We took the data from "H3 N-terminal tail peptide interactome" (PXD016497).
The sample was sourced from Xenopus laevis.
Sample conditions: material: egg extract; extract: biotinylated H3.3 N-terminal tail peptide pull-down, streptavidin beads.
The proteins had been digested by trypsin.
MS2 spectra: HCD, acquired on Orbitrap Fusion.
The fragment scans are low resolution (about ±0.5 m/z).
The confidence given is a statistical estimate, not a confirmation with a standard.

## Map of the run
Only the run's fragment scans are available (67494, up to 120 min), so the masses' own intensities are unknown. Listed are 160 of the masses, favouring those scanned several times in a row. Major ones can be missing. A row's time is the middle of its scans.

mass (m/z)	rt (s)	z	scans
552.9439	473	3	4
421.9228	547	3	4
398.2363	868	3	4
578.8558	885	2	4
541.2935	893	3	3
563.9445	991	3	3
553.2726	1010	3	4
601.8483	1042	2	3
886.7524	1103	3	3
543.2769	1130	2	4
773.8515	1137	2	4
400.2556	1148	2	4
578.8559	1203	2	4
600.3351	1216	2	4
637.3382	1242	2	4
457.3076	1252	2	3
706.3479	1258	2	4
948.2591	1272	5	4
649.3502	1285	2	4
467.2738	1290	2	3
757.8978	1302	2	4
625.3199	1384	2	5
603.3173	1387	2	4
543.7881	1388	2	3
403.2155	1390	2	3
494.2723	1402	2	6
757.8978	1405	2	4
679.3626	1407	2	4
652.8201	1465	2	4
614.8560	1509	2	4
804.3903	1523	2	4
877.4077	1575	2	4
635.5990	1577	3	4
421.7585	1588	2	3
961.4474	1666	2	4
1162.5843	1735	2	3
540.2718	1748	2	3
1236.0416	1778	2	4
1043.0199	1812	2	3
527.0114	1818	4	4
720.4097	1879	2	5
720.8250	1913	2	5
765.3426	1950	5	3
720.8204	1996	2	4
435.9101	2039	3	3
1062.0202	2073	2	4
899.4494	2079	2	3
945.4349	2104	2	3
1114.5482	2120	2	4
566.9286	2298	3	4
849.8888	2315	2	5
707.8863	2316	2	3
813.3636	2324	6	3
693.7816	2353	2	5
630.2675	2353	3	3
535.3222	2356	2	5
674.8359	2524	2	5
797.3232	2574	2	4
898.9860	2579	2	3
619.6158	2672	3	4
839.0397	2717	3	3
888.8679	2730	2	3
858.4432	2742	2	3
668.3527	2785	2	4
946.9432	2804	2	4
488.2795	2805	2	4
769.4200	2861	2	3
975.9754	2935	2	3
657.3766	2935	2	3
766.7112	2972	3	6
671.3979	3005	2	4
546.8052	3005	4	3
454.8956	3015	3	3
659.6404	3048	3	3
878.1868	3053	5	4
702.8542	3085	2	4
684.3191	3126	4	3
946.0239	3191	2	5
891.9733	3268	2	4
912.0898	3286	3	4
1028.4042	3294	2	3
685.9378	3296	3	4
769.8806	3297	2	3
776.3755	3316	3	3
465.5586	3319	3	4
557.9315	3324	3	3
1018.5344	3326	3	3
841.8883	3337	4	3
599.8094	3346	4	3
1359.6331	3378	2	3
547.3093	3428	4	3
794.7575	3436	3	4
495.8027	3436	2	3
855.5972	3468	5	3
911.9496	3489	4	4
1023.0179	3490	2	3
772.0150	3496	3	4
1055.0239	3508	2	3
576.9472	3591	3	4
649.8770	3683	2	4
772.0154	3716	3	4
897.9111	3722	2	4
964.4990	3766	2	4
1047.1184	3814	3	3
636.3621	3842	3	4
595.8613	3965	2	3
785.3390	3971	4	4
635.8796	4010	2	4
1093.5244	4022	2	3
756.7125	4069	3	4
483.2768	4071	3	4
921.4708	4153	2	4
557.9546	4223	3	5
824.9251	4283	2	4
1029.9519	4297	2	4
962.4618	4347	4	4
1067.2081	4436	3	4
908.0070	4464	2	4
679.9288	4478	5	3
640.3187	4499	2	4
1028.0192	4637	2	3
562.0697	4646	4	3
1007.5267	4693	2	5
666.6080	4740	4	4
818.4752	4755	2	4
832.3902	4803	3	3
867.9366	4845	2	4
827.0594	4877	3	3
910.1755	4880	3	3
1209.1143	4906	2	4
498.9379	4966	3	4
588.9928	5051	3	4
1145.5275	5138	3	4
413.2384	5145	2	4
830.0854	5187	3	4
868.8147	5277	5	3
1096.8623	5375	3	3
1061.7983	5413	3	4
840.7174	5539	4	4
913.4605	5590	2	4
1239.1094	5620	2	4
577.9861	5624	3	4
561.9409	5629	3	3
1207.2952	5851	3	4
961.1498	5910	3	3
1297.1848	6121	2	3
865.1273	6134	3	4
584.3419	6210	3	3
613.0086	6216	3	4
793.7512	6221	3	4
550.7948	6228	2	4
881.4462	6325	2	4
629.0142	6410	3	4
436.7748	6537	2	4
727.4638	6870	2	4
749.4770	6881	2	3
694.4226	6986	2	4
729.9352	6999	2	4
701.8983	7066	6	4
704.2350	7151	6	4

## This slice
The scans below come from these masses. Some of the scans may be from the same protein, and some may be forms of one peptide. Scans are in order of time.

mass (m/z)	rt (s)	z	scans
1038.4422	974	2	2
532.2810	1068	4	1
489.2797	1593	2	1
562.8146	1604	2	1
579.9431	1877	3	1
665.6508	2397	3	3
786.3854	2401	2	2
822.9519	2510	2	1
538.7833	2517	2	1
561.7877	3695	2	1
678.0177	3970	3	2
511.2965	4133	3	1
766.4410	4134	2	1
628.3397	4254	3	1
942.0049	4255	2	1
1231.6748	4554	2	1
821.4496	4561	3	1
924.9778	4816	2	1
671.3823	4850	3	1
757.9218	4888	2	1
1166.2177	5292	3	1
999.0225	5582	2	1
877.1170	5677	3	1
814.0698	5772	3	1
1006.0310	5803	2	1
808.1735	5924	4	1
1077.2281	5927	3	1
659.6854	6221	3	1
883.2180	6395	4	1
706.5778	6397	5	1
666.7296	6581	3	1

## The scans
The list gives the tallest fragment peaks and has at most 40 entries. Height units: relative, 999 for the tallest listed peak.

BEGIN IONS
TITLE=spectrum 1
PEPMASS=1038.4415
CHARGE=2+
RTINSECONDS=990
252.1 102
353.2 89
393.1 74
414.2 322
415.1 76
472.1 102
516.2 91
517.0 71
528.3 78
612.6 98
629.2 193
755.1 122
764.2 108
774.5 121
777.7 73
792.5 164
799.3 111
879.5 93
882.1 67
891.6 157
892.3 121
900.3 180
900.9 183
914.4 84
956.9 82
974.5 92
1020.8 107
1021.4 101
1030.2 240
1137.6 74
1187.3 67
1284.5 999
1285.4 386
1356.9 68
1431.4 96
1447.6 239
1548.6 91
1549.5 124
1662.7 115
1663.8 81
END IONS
Shortlist:
#1 YIHNTYPSGEDQTEYCR, probability 99%
Fragment matches:
y11: 1284.5
y11 iso1: 1285.4
b3: 414.2
y12: 1447.6
b5: 629.2
y15^2 or b15^2: 900.3
b6: 792.5
b6-18: 774.5
y14: 1662.7
y6: 799.3
a6: 764.2
y13: 1548.6
y7: 914.4
y16^2: 956.9
y14 iso1: 1663.8
b4: 528.3
b3 iso1: 415.1
y10: 1187.3

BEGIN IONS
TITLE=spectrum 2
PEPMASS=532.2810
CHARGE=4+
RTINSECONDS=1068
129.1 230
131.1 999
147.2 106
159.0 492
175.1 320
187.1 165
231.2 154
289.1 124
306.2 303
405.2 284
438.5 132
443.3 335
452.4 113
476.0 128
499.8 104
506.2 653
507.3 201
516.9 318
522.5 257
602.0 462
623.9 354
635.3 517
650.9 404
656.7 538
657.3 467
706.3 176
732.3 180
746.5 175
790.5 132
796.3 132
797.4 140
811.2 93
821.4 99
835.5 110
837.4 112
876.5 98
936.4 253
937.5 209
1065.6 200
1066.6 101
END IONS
Shortlist:
#1 SAVGRPLDKHETSLETVMR, probability 99%
Fragment matches:
a2: 131.1
y4: 506.2
y17^3: 656.7
y5: 635.3
b2: 159.0
y10^2: 602.0
y16^3: 623.9
y1: 175.1
y2: 306.2
y3: 405.2
y8: 936.4
y4 iso1: 507.3
y9: 1065.6
b14^2: 746.5
b8: 796.3
y2-17: 289.1
y7: 835.5
y9 iso1: 1066.6
b15^2: 811.2

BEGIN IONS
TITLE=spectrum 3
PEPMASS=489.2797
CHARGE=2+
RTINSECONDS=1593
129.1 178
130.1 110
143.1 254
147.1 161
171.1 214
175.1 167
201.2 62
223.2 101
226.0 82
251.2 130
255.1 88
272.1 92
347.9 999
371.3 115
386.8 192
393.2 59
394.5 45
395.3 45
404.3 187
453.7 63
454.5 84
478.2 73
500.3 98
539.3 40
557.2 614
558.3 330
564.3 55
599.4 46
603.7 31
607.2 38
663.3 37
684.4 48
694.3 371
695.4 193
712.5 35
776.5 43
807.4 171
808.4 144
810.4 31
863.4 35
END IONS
Shortlist:
#1 AVLHGEVPR, probability 99%
Fragment matches:
y6^2: 347.9
y5: 557.2
y6: 694.3
a2: 143.1
b2: 171.1
y6 iso1: 695.4
y7^2: 404.3
y7: 807.4
y1: 175.1
y3: 371.3
y4: 500.3
y2: 272.1
y2-17: 255.1
b5: 478.2
y8^2: 453.7
y7-18^2: 395.3
y5-18: 539.3
b6: 607.2

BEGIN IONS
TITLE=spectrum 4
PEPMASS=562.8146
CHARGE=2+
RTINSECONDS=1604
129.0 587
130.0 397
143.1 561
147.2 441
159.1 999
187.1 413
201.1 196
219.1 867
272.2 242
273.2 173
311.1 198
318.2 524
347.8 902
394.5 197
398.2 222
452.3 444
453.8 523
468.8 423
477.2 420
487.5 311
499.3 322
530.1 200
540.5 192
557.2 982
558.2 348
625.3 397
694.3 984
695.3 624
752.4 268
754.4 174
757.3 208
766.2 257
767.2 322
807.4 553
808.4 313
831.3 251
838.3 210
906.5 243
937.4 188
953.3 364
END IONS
Relative to scan 3, this peptide measures about 147.07 Da heavier. Recurring here: that scan's y2, y5, y6, y6^2, y7 and y8^2. Moved by the same mass: that scan's b2 to 318.2 (b3 here), b5 to 625.3 (b6 here), b6 to 754.4 (b7 here).
Shortlist:
#1 FAVLHGEVPR, probability 99%
Fragment matches:
y6: 694.3
y5: 557.2
y6^2: 347.8
b2: 219.1
y7: 807.4
b3: 318.2
y8^2: 453.8
b6: 625.3
y5 iso1: 558.2
y7 iso1: 808.4
y8: 906.5
y2: 272.2
b2-18: 201.1
b7: 754.4

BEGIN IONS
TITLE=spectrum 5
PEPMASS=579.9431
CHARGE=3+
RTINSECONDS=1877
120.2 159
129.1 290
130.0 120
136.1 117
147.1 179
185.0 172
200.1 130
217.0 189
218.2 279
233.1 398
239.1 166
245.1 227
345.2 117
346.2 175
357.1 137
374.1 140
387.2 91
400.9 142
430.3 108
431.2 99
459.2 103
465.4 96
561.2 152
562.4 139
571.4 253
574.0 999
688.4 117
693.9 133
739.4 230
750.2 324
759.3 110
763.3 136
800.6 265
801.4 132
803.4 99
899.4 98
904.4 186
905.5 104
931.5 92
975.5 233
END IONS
Shortlist:
#1 FLDEEEATDNDLKAK, probability 99%
Fragment matches:
a2: 233.1
y1-18: 129.1
y2: 218.2
y9: 975.5
y13^2: 739.4
y8: 904.4
y1: 147.1
y3: 346.2
b6: 763.3
y2-18: 200.1
y6: 688.4
y8 iso1: 905.5
y4: 459.2
y7: 803.4

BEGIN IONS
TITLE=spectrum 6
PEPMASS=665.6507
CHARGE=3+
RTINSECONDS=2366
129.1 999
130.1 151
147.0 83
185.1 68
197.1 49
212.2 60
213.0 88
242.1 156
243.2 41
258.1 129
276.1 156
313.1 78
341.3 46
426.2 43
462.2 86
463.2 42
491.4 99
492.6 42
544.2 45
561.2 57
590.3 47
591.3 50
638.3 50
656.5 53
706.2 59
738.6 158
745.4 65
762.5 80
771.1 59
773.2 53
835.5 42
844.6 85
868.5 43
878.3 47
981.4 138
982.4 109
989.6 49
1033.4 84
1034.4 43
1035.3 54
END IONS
Shortlist:
#1 QEPVCRCLAGFAGQRCEK, probability 85%
#2 AHQLVHEGYKFM[+15.9949]FDEK, probability 5%
More than one sequence is compatible with the scan.
Fragment matches for the leading candidate:
y1-18: 129.1
y2: 276.1
b2: 258.1
y1: 147.0
y14-18^2: 762.5
y7-18: 773.2
b12^2: 638.3
y11^2: 590.3
a4: 426.2

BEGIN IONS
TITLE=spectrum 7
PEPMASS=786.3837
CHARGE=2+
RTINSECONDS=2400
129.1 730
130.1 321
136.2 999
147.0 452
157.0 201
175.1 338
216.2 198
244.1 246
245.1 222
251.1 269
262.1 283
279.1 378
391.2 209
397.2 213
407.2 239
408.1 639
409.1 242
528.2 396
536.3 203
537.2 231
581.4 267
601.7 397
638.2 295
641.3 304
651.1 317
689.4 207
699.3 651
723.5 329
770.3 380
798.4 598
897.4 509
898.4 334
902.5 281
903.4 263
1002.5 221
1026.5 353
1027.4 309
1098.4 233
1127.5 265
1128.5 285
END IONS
Shortlist:
#1 YDEYVNVKDLADK, probability 99%
Fragment matches:
y1-18: 129.1
b3: 408.1
y1: 147.0
b2: 279.1
y2: 262.1
y8: 902.5
a2: 251.1
y2-18: 244.1
b3 iso1: 409.1
y6: 689.4

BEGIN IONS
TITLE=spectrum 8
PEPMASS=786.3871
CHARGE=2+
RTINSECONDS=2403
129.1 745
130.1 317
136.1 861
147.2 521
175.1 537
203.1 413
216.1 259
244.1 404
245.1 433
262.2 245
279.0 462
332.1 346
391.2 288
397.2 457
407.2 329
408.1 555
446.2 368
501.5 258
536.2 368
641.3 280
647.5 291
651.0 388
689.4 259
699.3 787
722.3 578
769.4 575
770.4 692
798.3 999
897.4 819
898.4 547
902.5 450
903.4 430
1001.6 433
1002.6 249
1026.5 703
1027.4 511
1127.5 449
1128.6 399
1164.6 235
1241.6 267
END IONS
The same precursor as scan 7 and at about the same time. The peaks in common include scan 7's b2, b3, y1, y2, y6 and y8.
Shortlist:
#1 YDEYVNVKDLADK, probability 99%
Fragment matches:
y1-18: 129.1
b3: 408.1
y1: 147.2
b2: 279.0
y8: 902.5
y9: 1001.6
y4: 446.2
y11^2: 647.5
b3-17: 391.2
y6: 689.4
y9^2: 501.5
y9 iso1: 1002.6
y2: 262.2
y10: 1164.6

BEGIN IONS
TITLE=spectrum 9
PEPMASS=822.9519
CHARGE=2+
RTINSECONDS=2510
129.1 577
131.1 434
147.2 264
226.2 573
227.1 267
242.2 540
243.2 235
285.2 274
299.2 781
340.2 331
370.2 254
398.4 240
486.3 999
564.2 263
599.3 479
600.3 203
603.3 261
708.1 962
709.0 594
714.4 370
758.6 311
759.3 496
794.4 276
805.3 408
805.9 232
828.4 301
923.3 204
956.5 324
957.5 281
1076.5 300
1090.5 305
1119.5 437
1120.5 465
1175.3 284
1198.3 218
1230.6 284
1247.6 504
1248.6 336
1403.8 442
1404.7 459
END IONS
Shortlist:
#1 LQGVQYEIDLPNKK, probability 99%
Fragment matches:
y4: 486.3
b3: 299.2
y1-18: 129.1
b2: 242.2
y10: 1247.6
y5: 599.3
y12 iso1: 1404.7
y12: 1403.8
y9: 1119.5
y6: 714.4
y10 iso1: 1248.6
y8: 956.5
y10-17: 1230.6
y1: 147.2
a4: 370.2
b4: 398.4
y5 iso1: 600.3

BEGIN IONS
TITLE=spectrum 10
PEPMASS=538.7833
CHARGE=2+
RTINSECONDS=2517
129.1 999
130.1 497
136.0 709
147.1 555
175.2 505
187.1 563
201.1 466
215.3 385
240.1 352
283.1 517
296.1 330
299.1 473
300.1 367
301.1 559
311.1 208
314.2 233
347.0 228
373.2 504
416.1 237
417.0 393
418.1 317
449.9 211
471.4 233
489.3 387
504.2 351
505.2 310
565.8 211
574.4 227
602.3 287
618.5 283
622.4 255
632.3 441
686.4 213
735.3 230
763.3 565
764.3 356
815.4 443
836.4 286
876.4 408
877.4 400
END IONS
Shortlist:
#1 VTLMQMPTR, probability 99%
Fragment matches:
y6: 763.3
y1: 175.2
y3: 373.2
b2: 201.1
y5: 632.3
y7: 876.4
y8^2: 489.3
y6 iso1: 764.3
y4: 504.2
b3-18: 296.1
b3: 314.2
b6-18: 686.4

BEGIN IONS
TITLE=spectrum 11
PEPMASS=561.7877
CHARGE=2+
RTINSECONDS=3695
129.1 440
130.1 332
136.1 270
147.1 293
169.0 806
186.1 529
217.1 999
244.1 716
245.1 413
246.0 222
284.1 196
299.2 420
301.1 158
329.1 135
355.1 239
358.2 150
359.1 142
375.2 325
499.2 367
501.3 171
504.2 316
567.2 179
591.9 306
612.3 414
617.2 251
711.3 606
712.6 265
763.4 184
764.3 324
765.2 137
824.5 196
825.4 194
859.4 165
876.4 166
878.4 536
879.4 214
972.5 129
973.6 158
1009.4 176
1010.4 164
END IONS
Shortlist:
#1 IMNFLMEPK, probability 99%
Fragment matches:
a2: 217.1
y2: 244.1
y7: 878.4
y1-18: 129.1
y6: 764.3
y4: 504.2
y1: 147.1
y5: 617.2
y3-18: 355.1
b7: 879.4
y8: 1009.4
b3: 359.1
y6 iso1: 765.2

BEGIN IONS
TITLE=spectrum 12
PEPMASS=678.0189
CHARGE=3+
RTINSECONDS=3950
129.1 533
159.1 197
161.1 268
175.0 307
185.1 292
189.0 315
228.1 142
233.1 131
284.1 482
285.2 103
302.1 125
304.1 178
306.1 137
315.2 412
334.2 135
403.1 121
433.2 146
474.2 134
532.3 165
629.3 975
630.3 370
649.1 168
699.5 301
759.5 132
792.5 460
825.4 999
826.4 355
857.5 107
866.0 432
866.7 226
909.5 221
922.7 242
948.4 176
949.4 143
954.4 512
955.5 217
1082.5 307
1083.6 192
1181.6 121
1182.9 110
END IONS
Shortlist:
#1 TSIFWTDVKEPVPVEER, probability 99%
Fragment matches:
y7: 825.4
y5: 629.3
y8: 954.4
b3-18: 284.1
y13^2: 792.5
y14^2: 866.0
y5^2: 315.2
y5 iso1: 630.3
y7 iso1: 826.4
b2: 189.0
y1: 175.0
y9: 1082.5
y12^2: 699.5
a2: 161.1
y15^2: 922.7
y8 iso1: 955.5
W immonium: 159.1
y9 iso1: 1083.6
y2: 304.1
y11^2: 649.1
y4: 532.3
y3: 433.2
b3: 302.1
y10: 1181.6

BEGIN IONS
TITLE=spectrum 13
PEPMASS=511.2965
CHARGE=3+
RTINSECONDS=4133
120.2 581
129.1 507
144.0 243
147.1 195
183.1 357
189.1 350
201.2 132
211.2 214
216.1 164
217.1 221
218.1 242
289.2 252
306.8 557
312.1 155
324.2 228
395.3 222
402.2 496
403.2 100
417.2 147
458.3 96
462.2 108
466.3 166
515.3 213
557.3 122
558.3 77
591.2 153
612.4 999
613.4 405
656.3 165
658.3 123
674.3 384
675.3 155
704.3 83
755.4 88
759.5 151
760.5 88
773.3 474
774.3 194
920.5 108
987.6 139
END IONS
Shortlist:
#1 DTLSKEVFPILAAK, probability 99%
Fragment matches:
y6: 612.4
F immonium: 120.2
y6^2: 306.8
y1-18: 129.1
y4: 402.2
b7: 773.3
y6 iso1: 613.4
b6: 674.3
a2: 189.1
y3: 289.2
y2: 218.1
b2: 217.1
y5: 515.3
y1: 147.1
b7 iso1: 774.3
b6-18: 656.3
b6 iso1: 675.3
b3-18: 312.1
y7: 759.5
b4: 417.2
y9: 987.6
y12^2 or b12^2: 658.3
b8: 920.5
y4 iso1: 403.2
y7 iso1: 760.5

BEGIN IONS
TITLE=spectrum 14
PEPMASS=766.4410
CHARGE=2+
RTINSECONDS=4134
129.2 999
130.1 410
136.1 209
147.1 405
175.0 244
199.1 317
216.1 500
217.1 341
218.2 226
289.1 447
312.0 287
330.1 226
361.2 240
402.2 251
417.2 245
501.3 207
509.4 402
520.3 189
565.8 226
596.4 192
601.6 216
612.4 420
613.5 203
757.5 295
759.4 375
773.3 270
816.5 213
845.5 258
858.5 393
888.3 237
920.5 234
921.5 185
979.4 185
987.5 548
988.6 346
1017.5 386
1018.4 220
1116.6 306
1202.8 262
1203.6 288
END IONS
The same neutral mass as scan 13, in a different charge state and at about the same time. The peaks in common include scan 13's b8, y1, y2, y3, y4, y6, y7 and y9.
Shortlist:
#1 DTLSKEVFPILAAK, probability 99%
Fragment matches:
y1-18: 129.2
y9: 987.5
y3: 289.1
y6: 612.4
y1: 147.1
b9^2: 509.4
y8: 858.5
b9: 1017.5
y7: 759.4
y9 iso1: 988.6
b2-18: 199.1
parent-18^2: 757.5
b3-18: 312.0
b7: 773.3
y11: 1202.8
y4: 402.2
b4: 417.2
b8: 920.5
b3: 330.1
y2: 218.2
b10^2: 565.8
b9 iso1: 1018.4
y6 iso1: 613.5

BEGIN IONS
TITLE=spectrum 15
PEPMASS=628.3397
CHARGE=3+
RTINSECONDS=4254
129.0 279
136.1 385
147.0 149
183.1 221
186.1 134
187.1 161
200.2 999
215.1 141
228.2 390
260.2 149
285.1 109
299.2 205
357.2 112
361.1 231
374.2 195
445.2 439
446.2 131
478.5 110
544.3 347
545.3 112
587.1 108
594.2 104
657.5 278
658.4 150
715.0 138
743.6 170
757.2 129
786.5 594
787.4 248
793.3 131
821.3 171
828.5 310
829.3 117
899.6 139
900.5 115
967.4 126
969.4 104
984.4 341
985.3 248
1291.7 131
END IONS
Shortlist:
#1 NLAVGHDNYIELVANLK, probability 99%
Fragment matches:
a2: 200.2
y7: 786.5
y4: 445.2
b2: 228.2
Y immonium: 136.1
y5: 544.3
b9: 984.4
y15^2: 828.5
y1-18: 129.0
y6: 657.5
y7 iso1: 787.4
b9 iso1: 985.3
b3: 299.2
y3: 374.2
b8: 821.3
y13^2: 743.6
y6 iso1: 658.4
y2: 260.2
y1: 147.0
y8: 899.6
y12^2: 715.0
y11: 1291.7
y4 iso1: 446.2
b9-17: 967.4
y3-17: 357.2
y5 iso1: 545.3

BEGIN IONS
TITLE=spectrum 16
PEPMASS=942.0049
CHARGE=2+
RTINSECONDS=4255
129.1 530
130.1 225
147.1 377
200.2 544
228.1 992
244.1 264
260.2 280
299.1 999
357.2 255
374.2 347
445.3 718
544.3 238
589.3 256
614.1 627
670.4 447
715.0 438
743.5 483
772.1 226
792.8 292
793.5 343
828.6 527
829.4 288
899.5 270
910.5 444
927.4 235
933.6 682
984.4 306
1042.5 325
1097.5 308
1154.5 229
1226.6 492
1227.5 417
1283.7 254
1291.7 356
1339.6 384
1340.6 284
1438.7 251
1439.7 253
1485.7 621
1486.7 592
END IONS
Same neutral mass as scan 15, at another charge and at about the same time. Recurring here: scan 15's y3, y4, y5, y8, y11, y12^2, y13^2 and y15^2.
Shortlist:
#1 NLAVGHDNYIELVANLK, probability 99%
Fragment matches:
b3: 299.1
b2: 228.1
y4: 445.3
y13: 1485.7
y13 iso1: 1486.7
a2: 200.2
y1-18: 129.1
y15^2: 828.6
b11: 1226.6
y13^2: 743.5
b12^2: 670.4
y12^2: 715.0
b11 iso1: 1227.5
b12: 1339.6
y1: 147.1
y11: 1291.7
y3: 374.2
b10: 1097.5
b9: 984.4
y14^2: 792.8
b12 iso1: 1340.6
y2: 260.2
y8: 899.5
y10^2: 589.3
y3-17: 357.2
b13 iso1: 1439.7
b13: 1438.7
y5: 544.3

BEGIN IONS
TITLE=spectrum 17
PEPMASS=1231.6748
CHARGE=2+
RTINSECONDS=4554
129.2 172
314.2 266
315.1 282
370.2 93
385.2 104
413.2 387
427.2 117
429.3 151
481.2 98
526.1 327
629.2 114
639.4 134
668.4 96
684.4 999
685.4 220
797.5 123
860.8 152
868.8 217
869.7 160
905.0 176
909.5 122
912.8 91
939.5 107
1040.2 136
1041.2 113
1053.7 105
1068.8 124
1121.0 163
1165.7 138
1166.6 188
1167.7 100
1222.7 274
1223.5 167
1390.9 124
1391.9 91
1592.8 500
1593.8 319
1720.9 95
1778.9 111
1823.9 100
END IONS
Shortlist:
#1 EAIVILCKPEAELNAAIPSANPAK, probability 99%
Fragment matches:
y7: 684.4
y16: 1592.8
b4: 413.2
b5: 526.1
y16 iso1: 1593.8
y3: 315.1
parent-18^2: 1222.7
b3: 314.2
y7 iso1: 685.4
y12: 1166.6
y1-18: 129.2
y17^2: 860.8
y4: 429.3
b6: 639.4
y8: 797.5
b17: 1778.9
y10: 939.5
y11: 1053.7
a4: 385.2
b11: 1167.7
y18: 1823.9
y17: 1720.9

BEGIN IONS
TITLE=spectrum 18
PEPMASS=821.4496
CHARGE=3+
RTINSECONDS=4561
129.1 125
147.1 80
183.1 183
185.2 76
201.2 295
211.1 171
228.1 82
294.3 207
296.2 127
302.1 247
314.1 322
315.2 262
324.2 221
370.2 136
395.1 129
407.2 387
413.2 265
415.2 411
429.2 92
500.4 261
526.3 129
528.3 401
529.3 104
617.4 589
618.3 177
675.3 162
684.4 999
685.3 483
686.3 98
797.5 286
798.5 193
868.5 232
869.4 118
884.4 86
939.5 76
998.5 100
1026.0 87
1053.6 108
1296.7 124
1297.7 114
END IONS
Same neutral mass as scan 17, at another charge and at about the same time. Shared peaks include scan 17's b4, b5, y3, y4, y7, y8, y10 and y11.
Shortlist:
#1 EAIVILCKPEAELNAAIPSANPAK, probability 99%
Fragment matches:
y7: 684.4
y7 iso1: 685.3
b3: 314.1
b2 or y2-17: 201.2
y8: 797.5
b4: 413.2
y3: 315.2
y5: 500.4
y9: 868.5
y6^2: 294.3
b2-18: 183.1
y14-17^2 or y14-18^2: 675.3
b5: 526.3
b3-18: 296.2
y1-18: 129.1
b12: 1296.7
y9 iso1: 869.4
b12 iso1: 1297.7
y11: 1053.6
y4: 429.2
y20^2: 1026.0
y1: 147.1
y10: 939.5

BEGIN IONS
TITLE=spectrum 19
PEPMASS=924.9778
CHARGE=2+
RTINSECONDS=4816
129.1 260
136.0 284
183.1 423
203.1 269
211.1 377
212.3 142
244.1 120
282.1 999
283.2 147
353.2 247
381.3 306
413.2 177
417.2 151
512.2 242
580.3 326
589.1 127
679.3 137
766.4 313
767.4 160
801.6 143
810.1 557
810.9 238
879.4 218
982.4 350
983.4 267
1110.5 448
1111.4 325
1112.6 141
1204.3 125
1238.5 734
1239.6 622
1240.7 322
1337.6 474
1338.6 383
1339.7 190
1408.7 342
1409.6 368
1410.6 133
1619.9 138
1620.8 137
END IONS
Shortlist:
#1 MVPLAVQQCLSVYNQR, probability 99%
Fragment matches:
y10: 1238.5
y10 iso1: 1239.6
y14^2: 810.1
y11: 1337.6
y9: 1110.5
y11 iso1: 1338.6
y12 iso1: 1409.6
y8: 982.4
y12: 1408.7
y4: 580.3
y9 iso1: 1111.4
y6: 766.4
Y immonium: 136.0
a2: 203.1
y8 iso1: 983.4
b5: 512.2
y7: 879.4
a4: 413.2
y6 iso1: 767.4
y3: 417.2
y5: 679.3

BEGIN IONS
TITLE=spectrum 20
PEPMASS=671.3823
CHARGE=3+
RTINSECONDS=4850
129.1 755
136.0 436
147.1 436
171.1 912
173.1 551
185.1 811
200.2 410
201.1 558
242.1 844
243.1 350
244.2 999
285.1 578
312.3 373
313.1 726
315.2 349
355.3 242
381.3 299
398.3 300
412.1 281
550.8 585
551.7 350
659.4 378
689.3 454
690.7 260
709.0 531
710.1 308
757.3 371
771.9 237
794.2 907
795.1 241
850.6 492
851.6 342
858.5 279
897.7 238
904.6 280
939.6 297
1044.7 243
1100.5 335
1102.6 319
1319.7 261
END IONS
Shortlist:
#1 LGAALGLVGSAYHIVAFQPK, probability 99%
Fragment matches:
y2: 244.2
b2: 171.1
y15^2: 794.2
b3: 242.1
y1-18: 129.1
b4: 313.1
y13^2: 709.0
y16^2: 850.6
y6: 689.3
y1: 147.1
Y immonium: 136.0
y12^2: 659.4
y9: 1102.6
a5: 398.3
y8: 939.6
y3-17: 355.3

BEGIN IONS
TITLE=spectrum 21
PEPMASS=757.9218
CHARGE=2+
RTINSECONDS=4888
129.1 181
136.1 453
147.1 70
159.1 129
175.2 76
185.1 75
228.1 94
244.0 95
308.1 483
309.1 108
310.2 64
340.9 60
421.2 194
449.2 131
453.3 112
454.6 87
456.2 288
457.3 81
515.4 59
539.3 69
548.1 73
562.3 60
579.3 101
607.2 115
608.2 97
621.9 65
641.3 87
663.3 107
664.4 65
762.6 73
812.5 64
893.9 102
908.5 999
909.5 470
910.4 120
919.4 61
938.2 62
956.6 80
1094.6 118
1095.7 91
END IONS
Shortlist:
#1 SGYLWPGLNAPIVK, probability 90%
Fragment matches:
y9: 908.5
b3: 308.1
y9 iso1: 909.5
Y immonium: 136.1
y4: 456.2
b4: 421.2
y1-18: 129.1
W immonium: 159.1
y10: 1094.6
b5: 607.2
a5: 579.3
y2-18: 228.1
y10 iso1: 1095.7
y6: 641.3
y9^2: 454.6
y4 iso1: 457.3
y10^2: 548.1
y1: 147.1

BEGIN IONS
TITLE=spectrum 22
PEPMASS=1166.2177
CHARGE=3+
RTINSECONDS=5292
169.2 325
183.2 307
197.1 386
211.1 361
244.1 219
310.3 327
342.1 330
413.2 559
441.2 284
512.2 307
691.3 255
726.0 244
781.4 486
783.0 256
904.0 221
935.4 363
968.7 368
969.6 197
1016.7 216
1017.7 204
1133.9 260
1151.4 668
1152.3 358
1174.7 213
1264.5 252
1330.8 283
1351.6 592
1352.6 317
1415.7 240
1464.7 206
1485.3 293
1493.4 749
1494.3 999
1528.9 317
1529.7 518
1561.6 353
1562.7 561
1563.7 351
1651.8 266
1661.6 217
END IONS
Shortlist:
#1 VPLMAPNDLRDDLIENEPISLSEEDNSGEER, probability 99%
Fragment matches:
y26^2: 1493.4
y10: 1151.4
y12: 1351.6
a4: 413.2
y14^2: 781.4
b2: 197.1
b17^2: 968.7
y8: 935.4
y10 iso1: 1152.3
y14: 1561.6
b3: 310.3
a2: 169.2
y27^2: 1528.9
y12 iso1: 1352.6
b5: 512.2
b4: 441.2
y6: 691.3
y11: 1264.5
b13^2: 726.0
b16^2: 904.0
b30^2: 1661.6
b18^2: 1016.7
y13: 1464.7

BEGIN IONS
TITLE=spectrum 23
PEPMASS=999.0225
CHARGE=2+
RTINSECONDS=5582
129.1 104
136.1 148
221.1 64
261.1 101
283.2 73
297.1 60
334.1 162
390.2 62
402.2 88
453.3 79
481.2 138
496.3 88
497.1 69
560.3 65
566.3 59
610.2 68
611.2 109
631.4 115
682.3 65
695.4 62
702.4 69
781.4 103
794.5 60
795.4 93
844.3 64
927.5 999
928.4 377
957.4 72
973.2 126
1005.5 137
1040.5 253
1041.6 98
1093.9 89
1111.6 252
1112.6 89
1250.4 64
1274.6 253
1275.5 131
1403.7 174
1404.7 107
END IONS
Shortlist:
#1 GYIFLEYALPAQAQDAVK, probability 99%
Fragment matches:
y9: 927.5
y9 iso1: 928.4
y10: 1040.5
y12: 1274.6
y11: 1111.6
y13: 1403.7
b3: 334.1
Y immonium: 136.1
b4: 481.2
y12 iso1: 1275.5
y6: 631.4
y13 iso1: 1404.7
y1-18: 129.1
y10 iso1: 1041.6
y11 iso1: 1112.6
a4: 453.3
b8: 957.4
y13^2: 702.4
y5: 560.3
b2: 221.1
a6: 695.4
a5: 566.3

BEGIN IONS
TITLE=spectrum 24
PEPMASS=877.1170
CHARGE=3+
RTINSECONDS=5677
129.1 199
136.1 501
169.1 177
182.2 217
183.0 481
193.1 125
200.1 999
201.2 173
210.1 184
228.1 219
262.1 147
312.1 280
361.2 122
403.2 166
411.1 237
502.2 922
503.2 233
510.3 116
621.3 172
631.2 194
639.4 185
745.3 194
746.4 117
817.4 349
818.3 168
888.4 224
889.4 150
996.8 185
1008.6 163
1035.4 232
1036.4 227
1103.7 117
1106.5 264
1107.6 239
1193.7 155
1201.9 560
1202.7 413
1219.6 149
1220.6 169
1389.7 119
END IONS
Shortlist:
#1 QVPVDVVEMKDGIIAFAWEPNGSK, probability 90%
Fragment matches:
a2: 200.1
y5: 502.2
y22^2: 1201.9
y7: 817.4
y10: 1106.5
y5 iso1: 503.2
y9: 1035.4
y8: 888.4
b2: 228.1
y1-18: 129.1
y6: 631.2
y18^2: 996.8
b2-18: 210.1
b6-17 or b11^2: 621.3
y7 iso1: 818.3
y8 iso1: 889.4
y11: 1219.6
y13: 1389.7
y20^2: 1103.7

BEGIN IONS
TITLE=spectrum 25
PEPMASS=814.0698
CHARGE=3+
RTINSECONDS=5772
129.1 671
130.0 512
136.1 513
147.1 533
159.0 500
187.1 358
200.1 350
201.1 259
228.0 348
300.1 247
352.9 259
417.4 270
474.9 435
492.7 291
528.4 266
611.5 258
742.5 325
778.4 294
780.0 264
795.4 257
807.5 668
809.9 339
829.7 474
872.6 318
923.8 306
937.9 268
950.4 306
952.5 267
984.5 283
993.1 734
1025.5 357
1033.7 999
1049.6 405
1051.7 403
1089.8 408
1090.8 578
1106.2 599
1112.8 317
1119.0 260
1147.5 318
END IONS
Shortlist: unknown

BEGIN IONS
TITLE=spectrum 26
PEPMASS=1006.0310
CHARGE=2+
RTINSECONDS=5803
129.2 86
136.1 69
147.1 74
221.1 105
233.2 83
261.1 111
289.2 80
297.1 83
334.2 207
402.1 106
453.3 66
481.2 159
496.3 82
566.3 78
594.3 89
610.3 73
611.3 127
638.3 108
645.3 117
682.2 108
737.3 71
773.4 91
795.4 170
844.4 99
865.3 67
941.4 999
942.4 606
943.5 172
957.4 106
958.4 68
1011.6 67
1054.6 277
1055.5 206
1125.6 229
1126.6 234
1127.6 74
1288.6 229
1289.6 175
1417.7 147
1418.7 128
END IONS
Shortlist:
#1 GYIFLEYALPAQAQDAIK, probability 99%
Fragment matches:
y9: 941.4
y9 iso1: 942.4
y10: 1054.6
y11: 1125.6
y12: 1288.6
b3: 334.2
y10 iso1: 1055.5
y12 iso1: 1289.6
b4: 481.2
y13: 1417.7
y13 iso1: 1418.7
y6: 645.3
b8: 957.4
b2: 221.1
y8: 844.4
y7: 773.4
b5: 594.3
a5: 566.3
y1: 147.1
Y immonium: 136.1
b8 iso1: 958.4
a4: 453.3

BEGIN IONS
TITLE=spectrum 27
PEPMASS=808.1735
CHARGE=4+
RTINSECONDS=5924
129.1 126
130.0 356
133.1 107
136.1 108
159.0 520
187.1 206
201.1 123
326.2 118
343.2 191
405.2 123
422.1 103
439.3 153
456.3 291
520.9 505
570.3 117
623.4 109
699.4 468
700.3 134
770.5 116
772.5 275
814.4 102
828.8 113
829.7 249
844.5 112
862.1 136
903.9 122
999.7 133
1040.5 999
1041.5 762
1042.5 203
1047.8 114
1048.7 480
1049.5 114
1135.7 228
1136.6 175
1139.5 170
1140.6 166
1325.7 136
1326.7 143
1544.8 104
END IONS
Shortlist:
#1 ITGIKDFSWSPGGNIIAFWVPEDKDIPAR, probability 90%
Fragment matches:
y9: 1040.5
y9 iso1: 1041.5
W immonium: 159.0
y9^2: 520.9
y6: 699.4
y4: 456.3
y13^2: 772.5
b10: 1135.7
a2: 187.1
y3: 343.2
b10 iso1: 1136.6
y10: 1139.5
y4-17: 439.3
y11: 1325.7
y6 iso1: 700.3
y18^2: 999.7
y3-17: 326.2
y10^2: 570.3
y19^2: 1047.8
y14^2: 828.8
y7: 814.4

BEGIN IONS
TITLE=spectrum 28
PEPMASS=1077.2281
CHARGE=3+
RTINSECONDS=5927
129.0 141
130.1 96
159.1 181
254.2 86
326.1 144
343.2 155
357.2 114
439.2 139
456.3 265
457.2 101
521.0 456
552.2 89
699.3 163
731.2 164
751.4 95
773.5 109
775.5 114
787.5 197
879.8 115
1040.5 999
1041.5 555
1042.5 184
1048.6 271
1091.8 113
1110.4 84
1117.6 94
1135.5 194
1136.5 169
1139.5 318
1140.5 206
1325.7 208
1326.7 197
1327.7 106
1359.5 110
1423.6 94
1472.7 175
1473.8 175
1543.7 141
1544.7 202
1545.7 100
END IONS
Same neutral mass as scan 27, in a different charge state and at about the same time. Shared peaks include scan 27's b10, y3, y4, y6, y9, y9^2, y10 and y11.
Shortlist:
#1 ITGIKDFSWSPGGNIIAFWVPEDKDIPAR, probability 99%
Fragment matches:
y9: 1040.5
y9 iso1: 1041.5
y9^2: 521.0
y10: 1139.5
y4: 456.3
y11: 1325.7
y10 iso1: 1140.5
y11 iso1: 1326.7
b15^2: 787.5
b10: 1135.5
W immonium: 159.1
y12: 1472.7
y12 iso1: 1473.8
b10 iso1: 1136.5
b14^2: 731.2
y6: 699.3
y3: 343.2
y3-17: 326.1
y13: 1543.7
y4-17: 439.2
b17^2: 879.8
a4: 357.2
b7: 775.5
y20^2: 1091.8
y24^2: 1359.5
y4 iso1: 457.2
b10-18: 1117.6
y25^2: 1423.6
b3-18: 254.2

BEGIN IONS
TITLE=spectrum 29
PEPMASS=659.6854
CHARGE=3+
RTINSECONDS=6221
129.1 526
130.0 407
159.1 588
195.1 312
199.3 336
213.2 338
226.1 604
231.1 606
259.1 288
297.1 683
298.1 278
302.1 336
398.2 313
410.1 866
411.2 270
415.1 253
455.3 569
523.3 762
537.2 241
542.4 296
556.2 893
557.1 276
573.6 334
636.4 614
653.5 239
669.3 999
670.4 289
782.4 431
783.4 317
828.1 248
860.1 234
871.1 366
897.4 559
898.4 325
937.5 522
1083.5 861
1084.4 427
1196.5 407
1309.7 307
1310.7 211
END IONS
Shortlist:
#1 EEPQAIIIWDILTGHNK, probability 99%
Fragment matches:
y6: 669.3
y5: 556.2
y9: 1083.5
a2: 231.1
W immonium: 159.1
y4: 455.3
y8: 897.4
y1-18: 129.1
y7: 782.4
y9 iso1: 1084.4
y10: 1196.5
y15^3: 573.6
y8 iso1: 898.4
y3: 398.2
y11: 1309.7
y9^2: 542.4
y6 iso1: 670.4
b2: 259.1
y5 iso1: 557.1
b5-18: 537.2
parent-18^3: 653.5
y15^2: 860.1
y11 iso1: 1310.7

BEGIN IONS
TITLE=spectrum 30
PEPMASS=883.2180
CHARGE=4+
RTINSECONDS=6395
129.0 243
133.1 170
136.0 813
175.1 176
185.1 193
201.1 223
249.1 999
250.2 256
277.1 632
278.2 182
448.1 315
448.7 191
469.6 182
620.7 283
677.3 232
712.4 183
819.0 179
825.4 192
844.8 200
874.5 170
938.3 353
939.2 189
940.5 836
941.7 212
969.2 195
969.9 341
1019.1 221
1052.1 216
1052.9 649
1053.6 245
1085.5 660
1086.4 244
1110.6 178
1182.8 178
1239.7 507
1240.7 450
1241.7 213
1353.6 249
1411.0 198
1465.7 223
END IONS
Shortlist:
#1 YLVTFSPLMDTKEEPQAIIIWDILTGHNKR selected as M+1, probability 60%
#2 YLVTFSPLMDTKEEPQAIIIWDILTGHN[+0.9840]KR, probability 20%
#3 YLVTFSPLMDTKEEPQ[+0.9840]AIIIWDILTGHNKR, probability 5%
Deamidation and a 13C precursor both add about 1 Da.
Fragment matches for the leading candidate:
a2: 249.1
b16^2: 940.5
Y immonium: 136.0
b2: 277.1
y10: 1239.7
y10 iso1: 1240.7
y16^2 or y8: 938.3
y9: 1053.6
y11^2: 677.3
y12: 1465.7
y27^3: 1052.1
y25^3: 969.2
y7: 825.4
y6: 712.4
y1: 175.1

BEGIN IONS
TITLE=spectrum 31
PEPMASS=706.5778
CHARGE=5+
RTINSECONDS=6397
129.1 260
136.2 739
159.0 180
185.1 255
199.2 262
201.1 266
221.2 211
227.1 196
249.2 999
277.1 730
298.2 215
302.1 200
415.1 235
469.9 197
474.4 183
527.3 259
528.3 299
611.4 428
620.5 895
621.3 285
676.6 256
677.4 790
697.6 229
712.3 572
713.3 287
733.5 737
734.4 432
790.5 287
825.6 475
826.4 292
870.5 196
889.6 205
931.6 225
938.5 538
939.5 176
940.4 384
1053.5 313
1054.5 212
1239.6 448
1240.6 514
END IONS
Shortlist:
#1 YLVTFSPLMDTKEEPQAIIIWDILTGHNKR, probability 90%
Fragment matches:
a2: 249.2
y10^2: 620.5
Y immonium: 136.2
y12^2: 733.5
b2: 277.1
y6: 712.3
y8: 938.5
a11: 1240.6
y7 or y14^2: 825.6
y10: 1239.6
y5: 611.4
b16^2 or y24^3: 940.4
y9: 1053.5
y6 iso1: 713.3
y9^2: 527.3
b16-18^2: 931.6
y9 iso1: 1054.5
y15^2: 889.6
y8^2: 469.9
W immonium: 159.0
y8 iso1: 939.5

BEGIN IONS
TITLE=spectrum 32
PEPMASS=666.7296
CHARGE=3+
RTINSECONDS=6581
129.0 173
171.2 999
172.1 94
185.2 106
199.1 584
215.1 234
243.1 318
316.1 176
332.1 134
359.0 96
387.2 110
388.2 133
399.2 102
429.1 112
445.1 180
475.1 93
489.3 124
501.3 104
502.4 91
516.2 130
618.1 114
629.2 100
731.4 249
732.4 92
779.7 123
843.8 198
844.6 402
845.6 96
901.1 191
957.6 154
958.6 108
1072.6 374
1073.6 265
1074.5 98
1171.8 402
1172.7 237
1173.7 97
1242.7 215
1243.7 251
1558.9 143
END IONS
Shortlist:
#1 VVIESDLAVDLLLETLKK, probability 99%
Fragment matches:
a2: 171.2
b2: 199.1
y7: 844.6
y10: 1171.8
y9: 1072.6
y9 iso1: 1073.6
y6: 731.4
y10 iso1: 1172.7
y11: 1242.7
y15^2: 843.8
y1-18: 129.0
y8: 957.6
y3: 388.2
y4: 489.3
y14^2: 779.7
y8 iso1: 958.6
y7 iso1: 845.6
y6 iso1: 732.4

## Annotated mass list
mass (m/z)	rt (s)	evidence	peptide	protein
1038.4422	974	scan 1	YIHNTYPSGEDQTEYCR	pdcd6ip
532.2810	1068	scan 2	SAVGRPLDKHETSLETVMR	pdcd6ip
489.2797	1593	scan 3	AVLHGEVPR	eif3b
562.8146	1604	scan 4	FAVLHGEVPR	eif3b
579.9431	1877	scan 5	FLDEEEATDNDLKAK	pdcd6ip
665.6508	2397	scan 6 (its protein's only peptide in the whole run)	QEPVCRCLAGFAGQRCEK	Slit homolog 3 protein (A0A8J1MT97) (rests on one peptide)
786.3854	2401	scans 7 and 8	YDEYVNVKDLADK	pdcd6ip
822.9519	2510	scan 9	LQGVQYEIDLPNKK	Copper transport protein ATOX1 (A0A974HQK6)
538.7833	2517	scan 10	VTLMQMPTR	eif3b
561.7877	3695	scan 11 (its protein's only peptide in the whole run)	IMNFLMEPK	dek.L (rests on one peptide)
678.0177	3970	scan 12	TSIFWTDVKEPVPVEER	eif3b
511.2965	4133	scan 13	DTLSKEVFPILAAK	pdcd6ip
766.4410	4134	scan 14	DTLSKEVFPILAAK	pdcd6ip
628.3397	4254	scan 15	NLAVGHDNYIELVANLK	pdcd6ip
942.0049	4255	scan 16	NLAVGHDNYIELVANLK	pdcd6ip
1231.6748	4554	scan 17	EAIVILCKPEAELNAAIPSANPAK	pdcd6ip
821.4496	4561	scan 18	EAIVILCKPEAELNAAIPSANPAK	pdcd6ip
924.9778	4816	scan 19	MVPLAVQQCLSVYNQR	pdcd6ip
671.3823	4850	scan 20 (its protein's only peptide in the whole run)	LGAALGLVGSAYHIVAFQPK	ndufa11.L (rests on one peptide)
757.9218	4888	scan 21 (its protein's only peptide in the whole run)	SGYLWPGLNAPIVK	mrps5.L (rests on one peptide)
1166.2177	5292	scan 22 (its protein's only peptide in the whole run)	VPLMAPNDLRDDLIENEPISLSEEDNSGEER	prmt5 (rests on one peptide)
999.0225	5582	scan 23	GYIFLEYALPAQAQDAVK	eif3b
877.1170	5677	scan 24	QVPVDVVEMKDGIIAFAWEPNGSK	eif3b
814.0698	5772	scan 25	unknown	-
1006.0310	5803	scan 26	GYIFLEYALPAQAQDAIK	a variant or close relative of eif3b
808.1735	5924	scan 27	ITGIKDFSWSPGGNIIAFWVPEDKDIPAR	eif3b
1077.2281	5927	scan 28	ITGIKDFSWSPGGNIIAFWVPEDKDIPAR	eif3b
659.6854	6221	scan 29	EEPQAIIIWDILTGHNK	eif3b
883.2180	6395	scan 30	YLVTFSPLMDTKEEPQAIIIWDILTGHNKR selected as M+1 (uncertain)	eif3b
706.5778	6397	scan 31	YLVTFSPLMDTKEEPQAIIIWDILTGHNKR	eif3b
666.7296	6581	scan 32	VVIESDLAVDLLLETLKK	Copper transport protein ATOX1 (A0A974HQK6)

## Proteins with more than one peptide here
- Scans 1, 2, 5, 7, 8, 13, 14, 15, 16, 17, 18 and 19: 8 peptides of Programmed cell death 6-interacting protein (pdcd6ip, Q9W6C5). These scans cover residues 24-40, 51-69, 234-247, 290-302, 357-372, 456-470, 517-540 and 654-670 of its 867 residues.
- Scans 3, 4, 10, 12, 23, 24, 26, 27, 28, 29, 30 and 31: 10 peptides of Eukaryotic translation initiation factor 3 subunit B (eif3b, Q569Z1) or of its close relatives.
- Scans 9 and 32: 2 peptides of Copper transport protein ATOX1 (XELAEV_18019975mg, A0A974HQK6). These scans cover residues 104-135 of its 146 residues.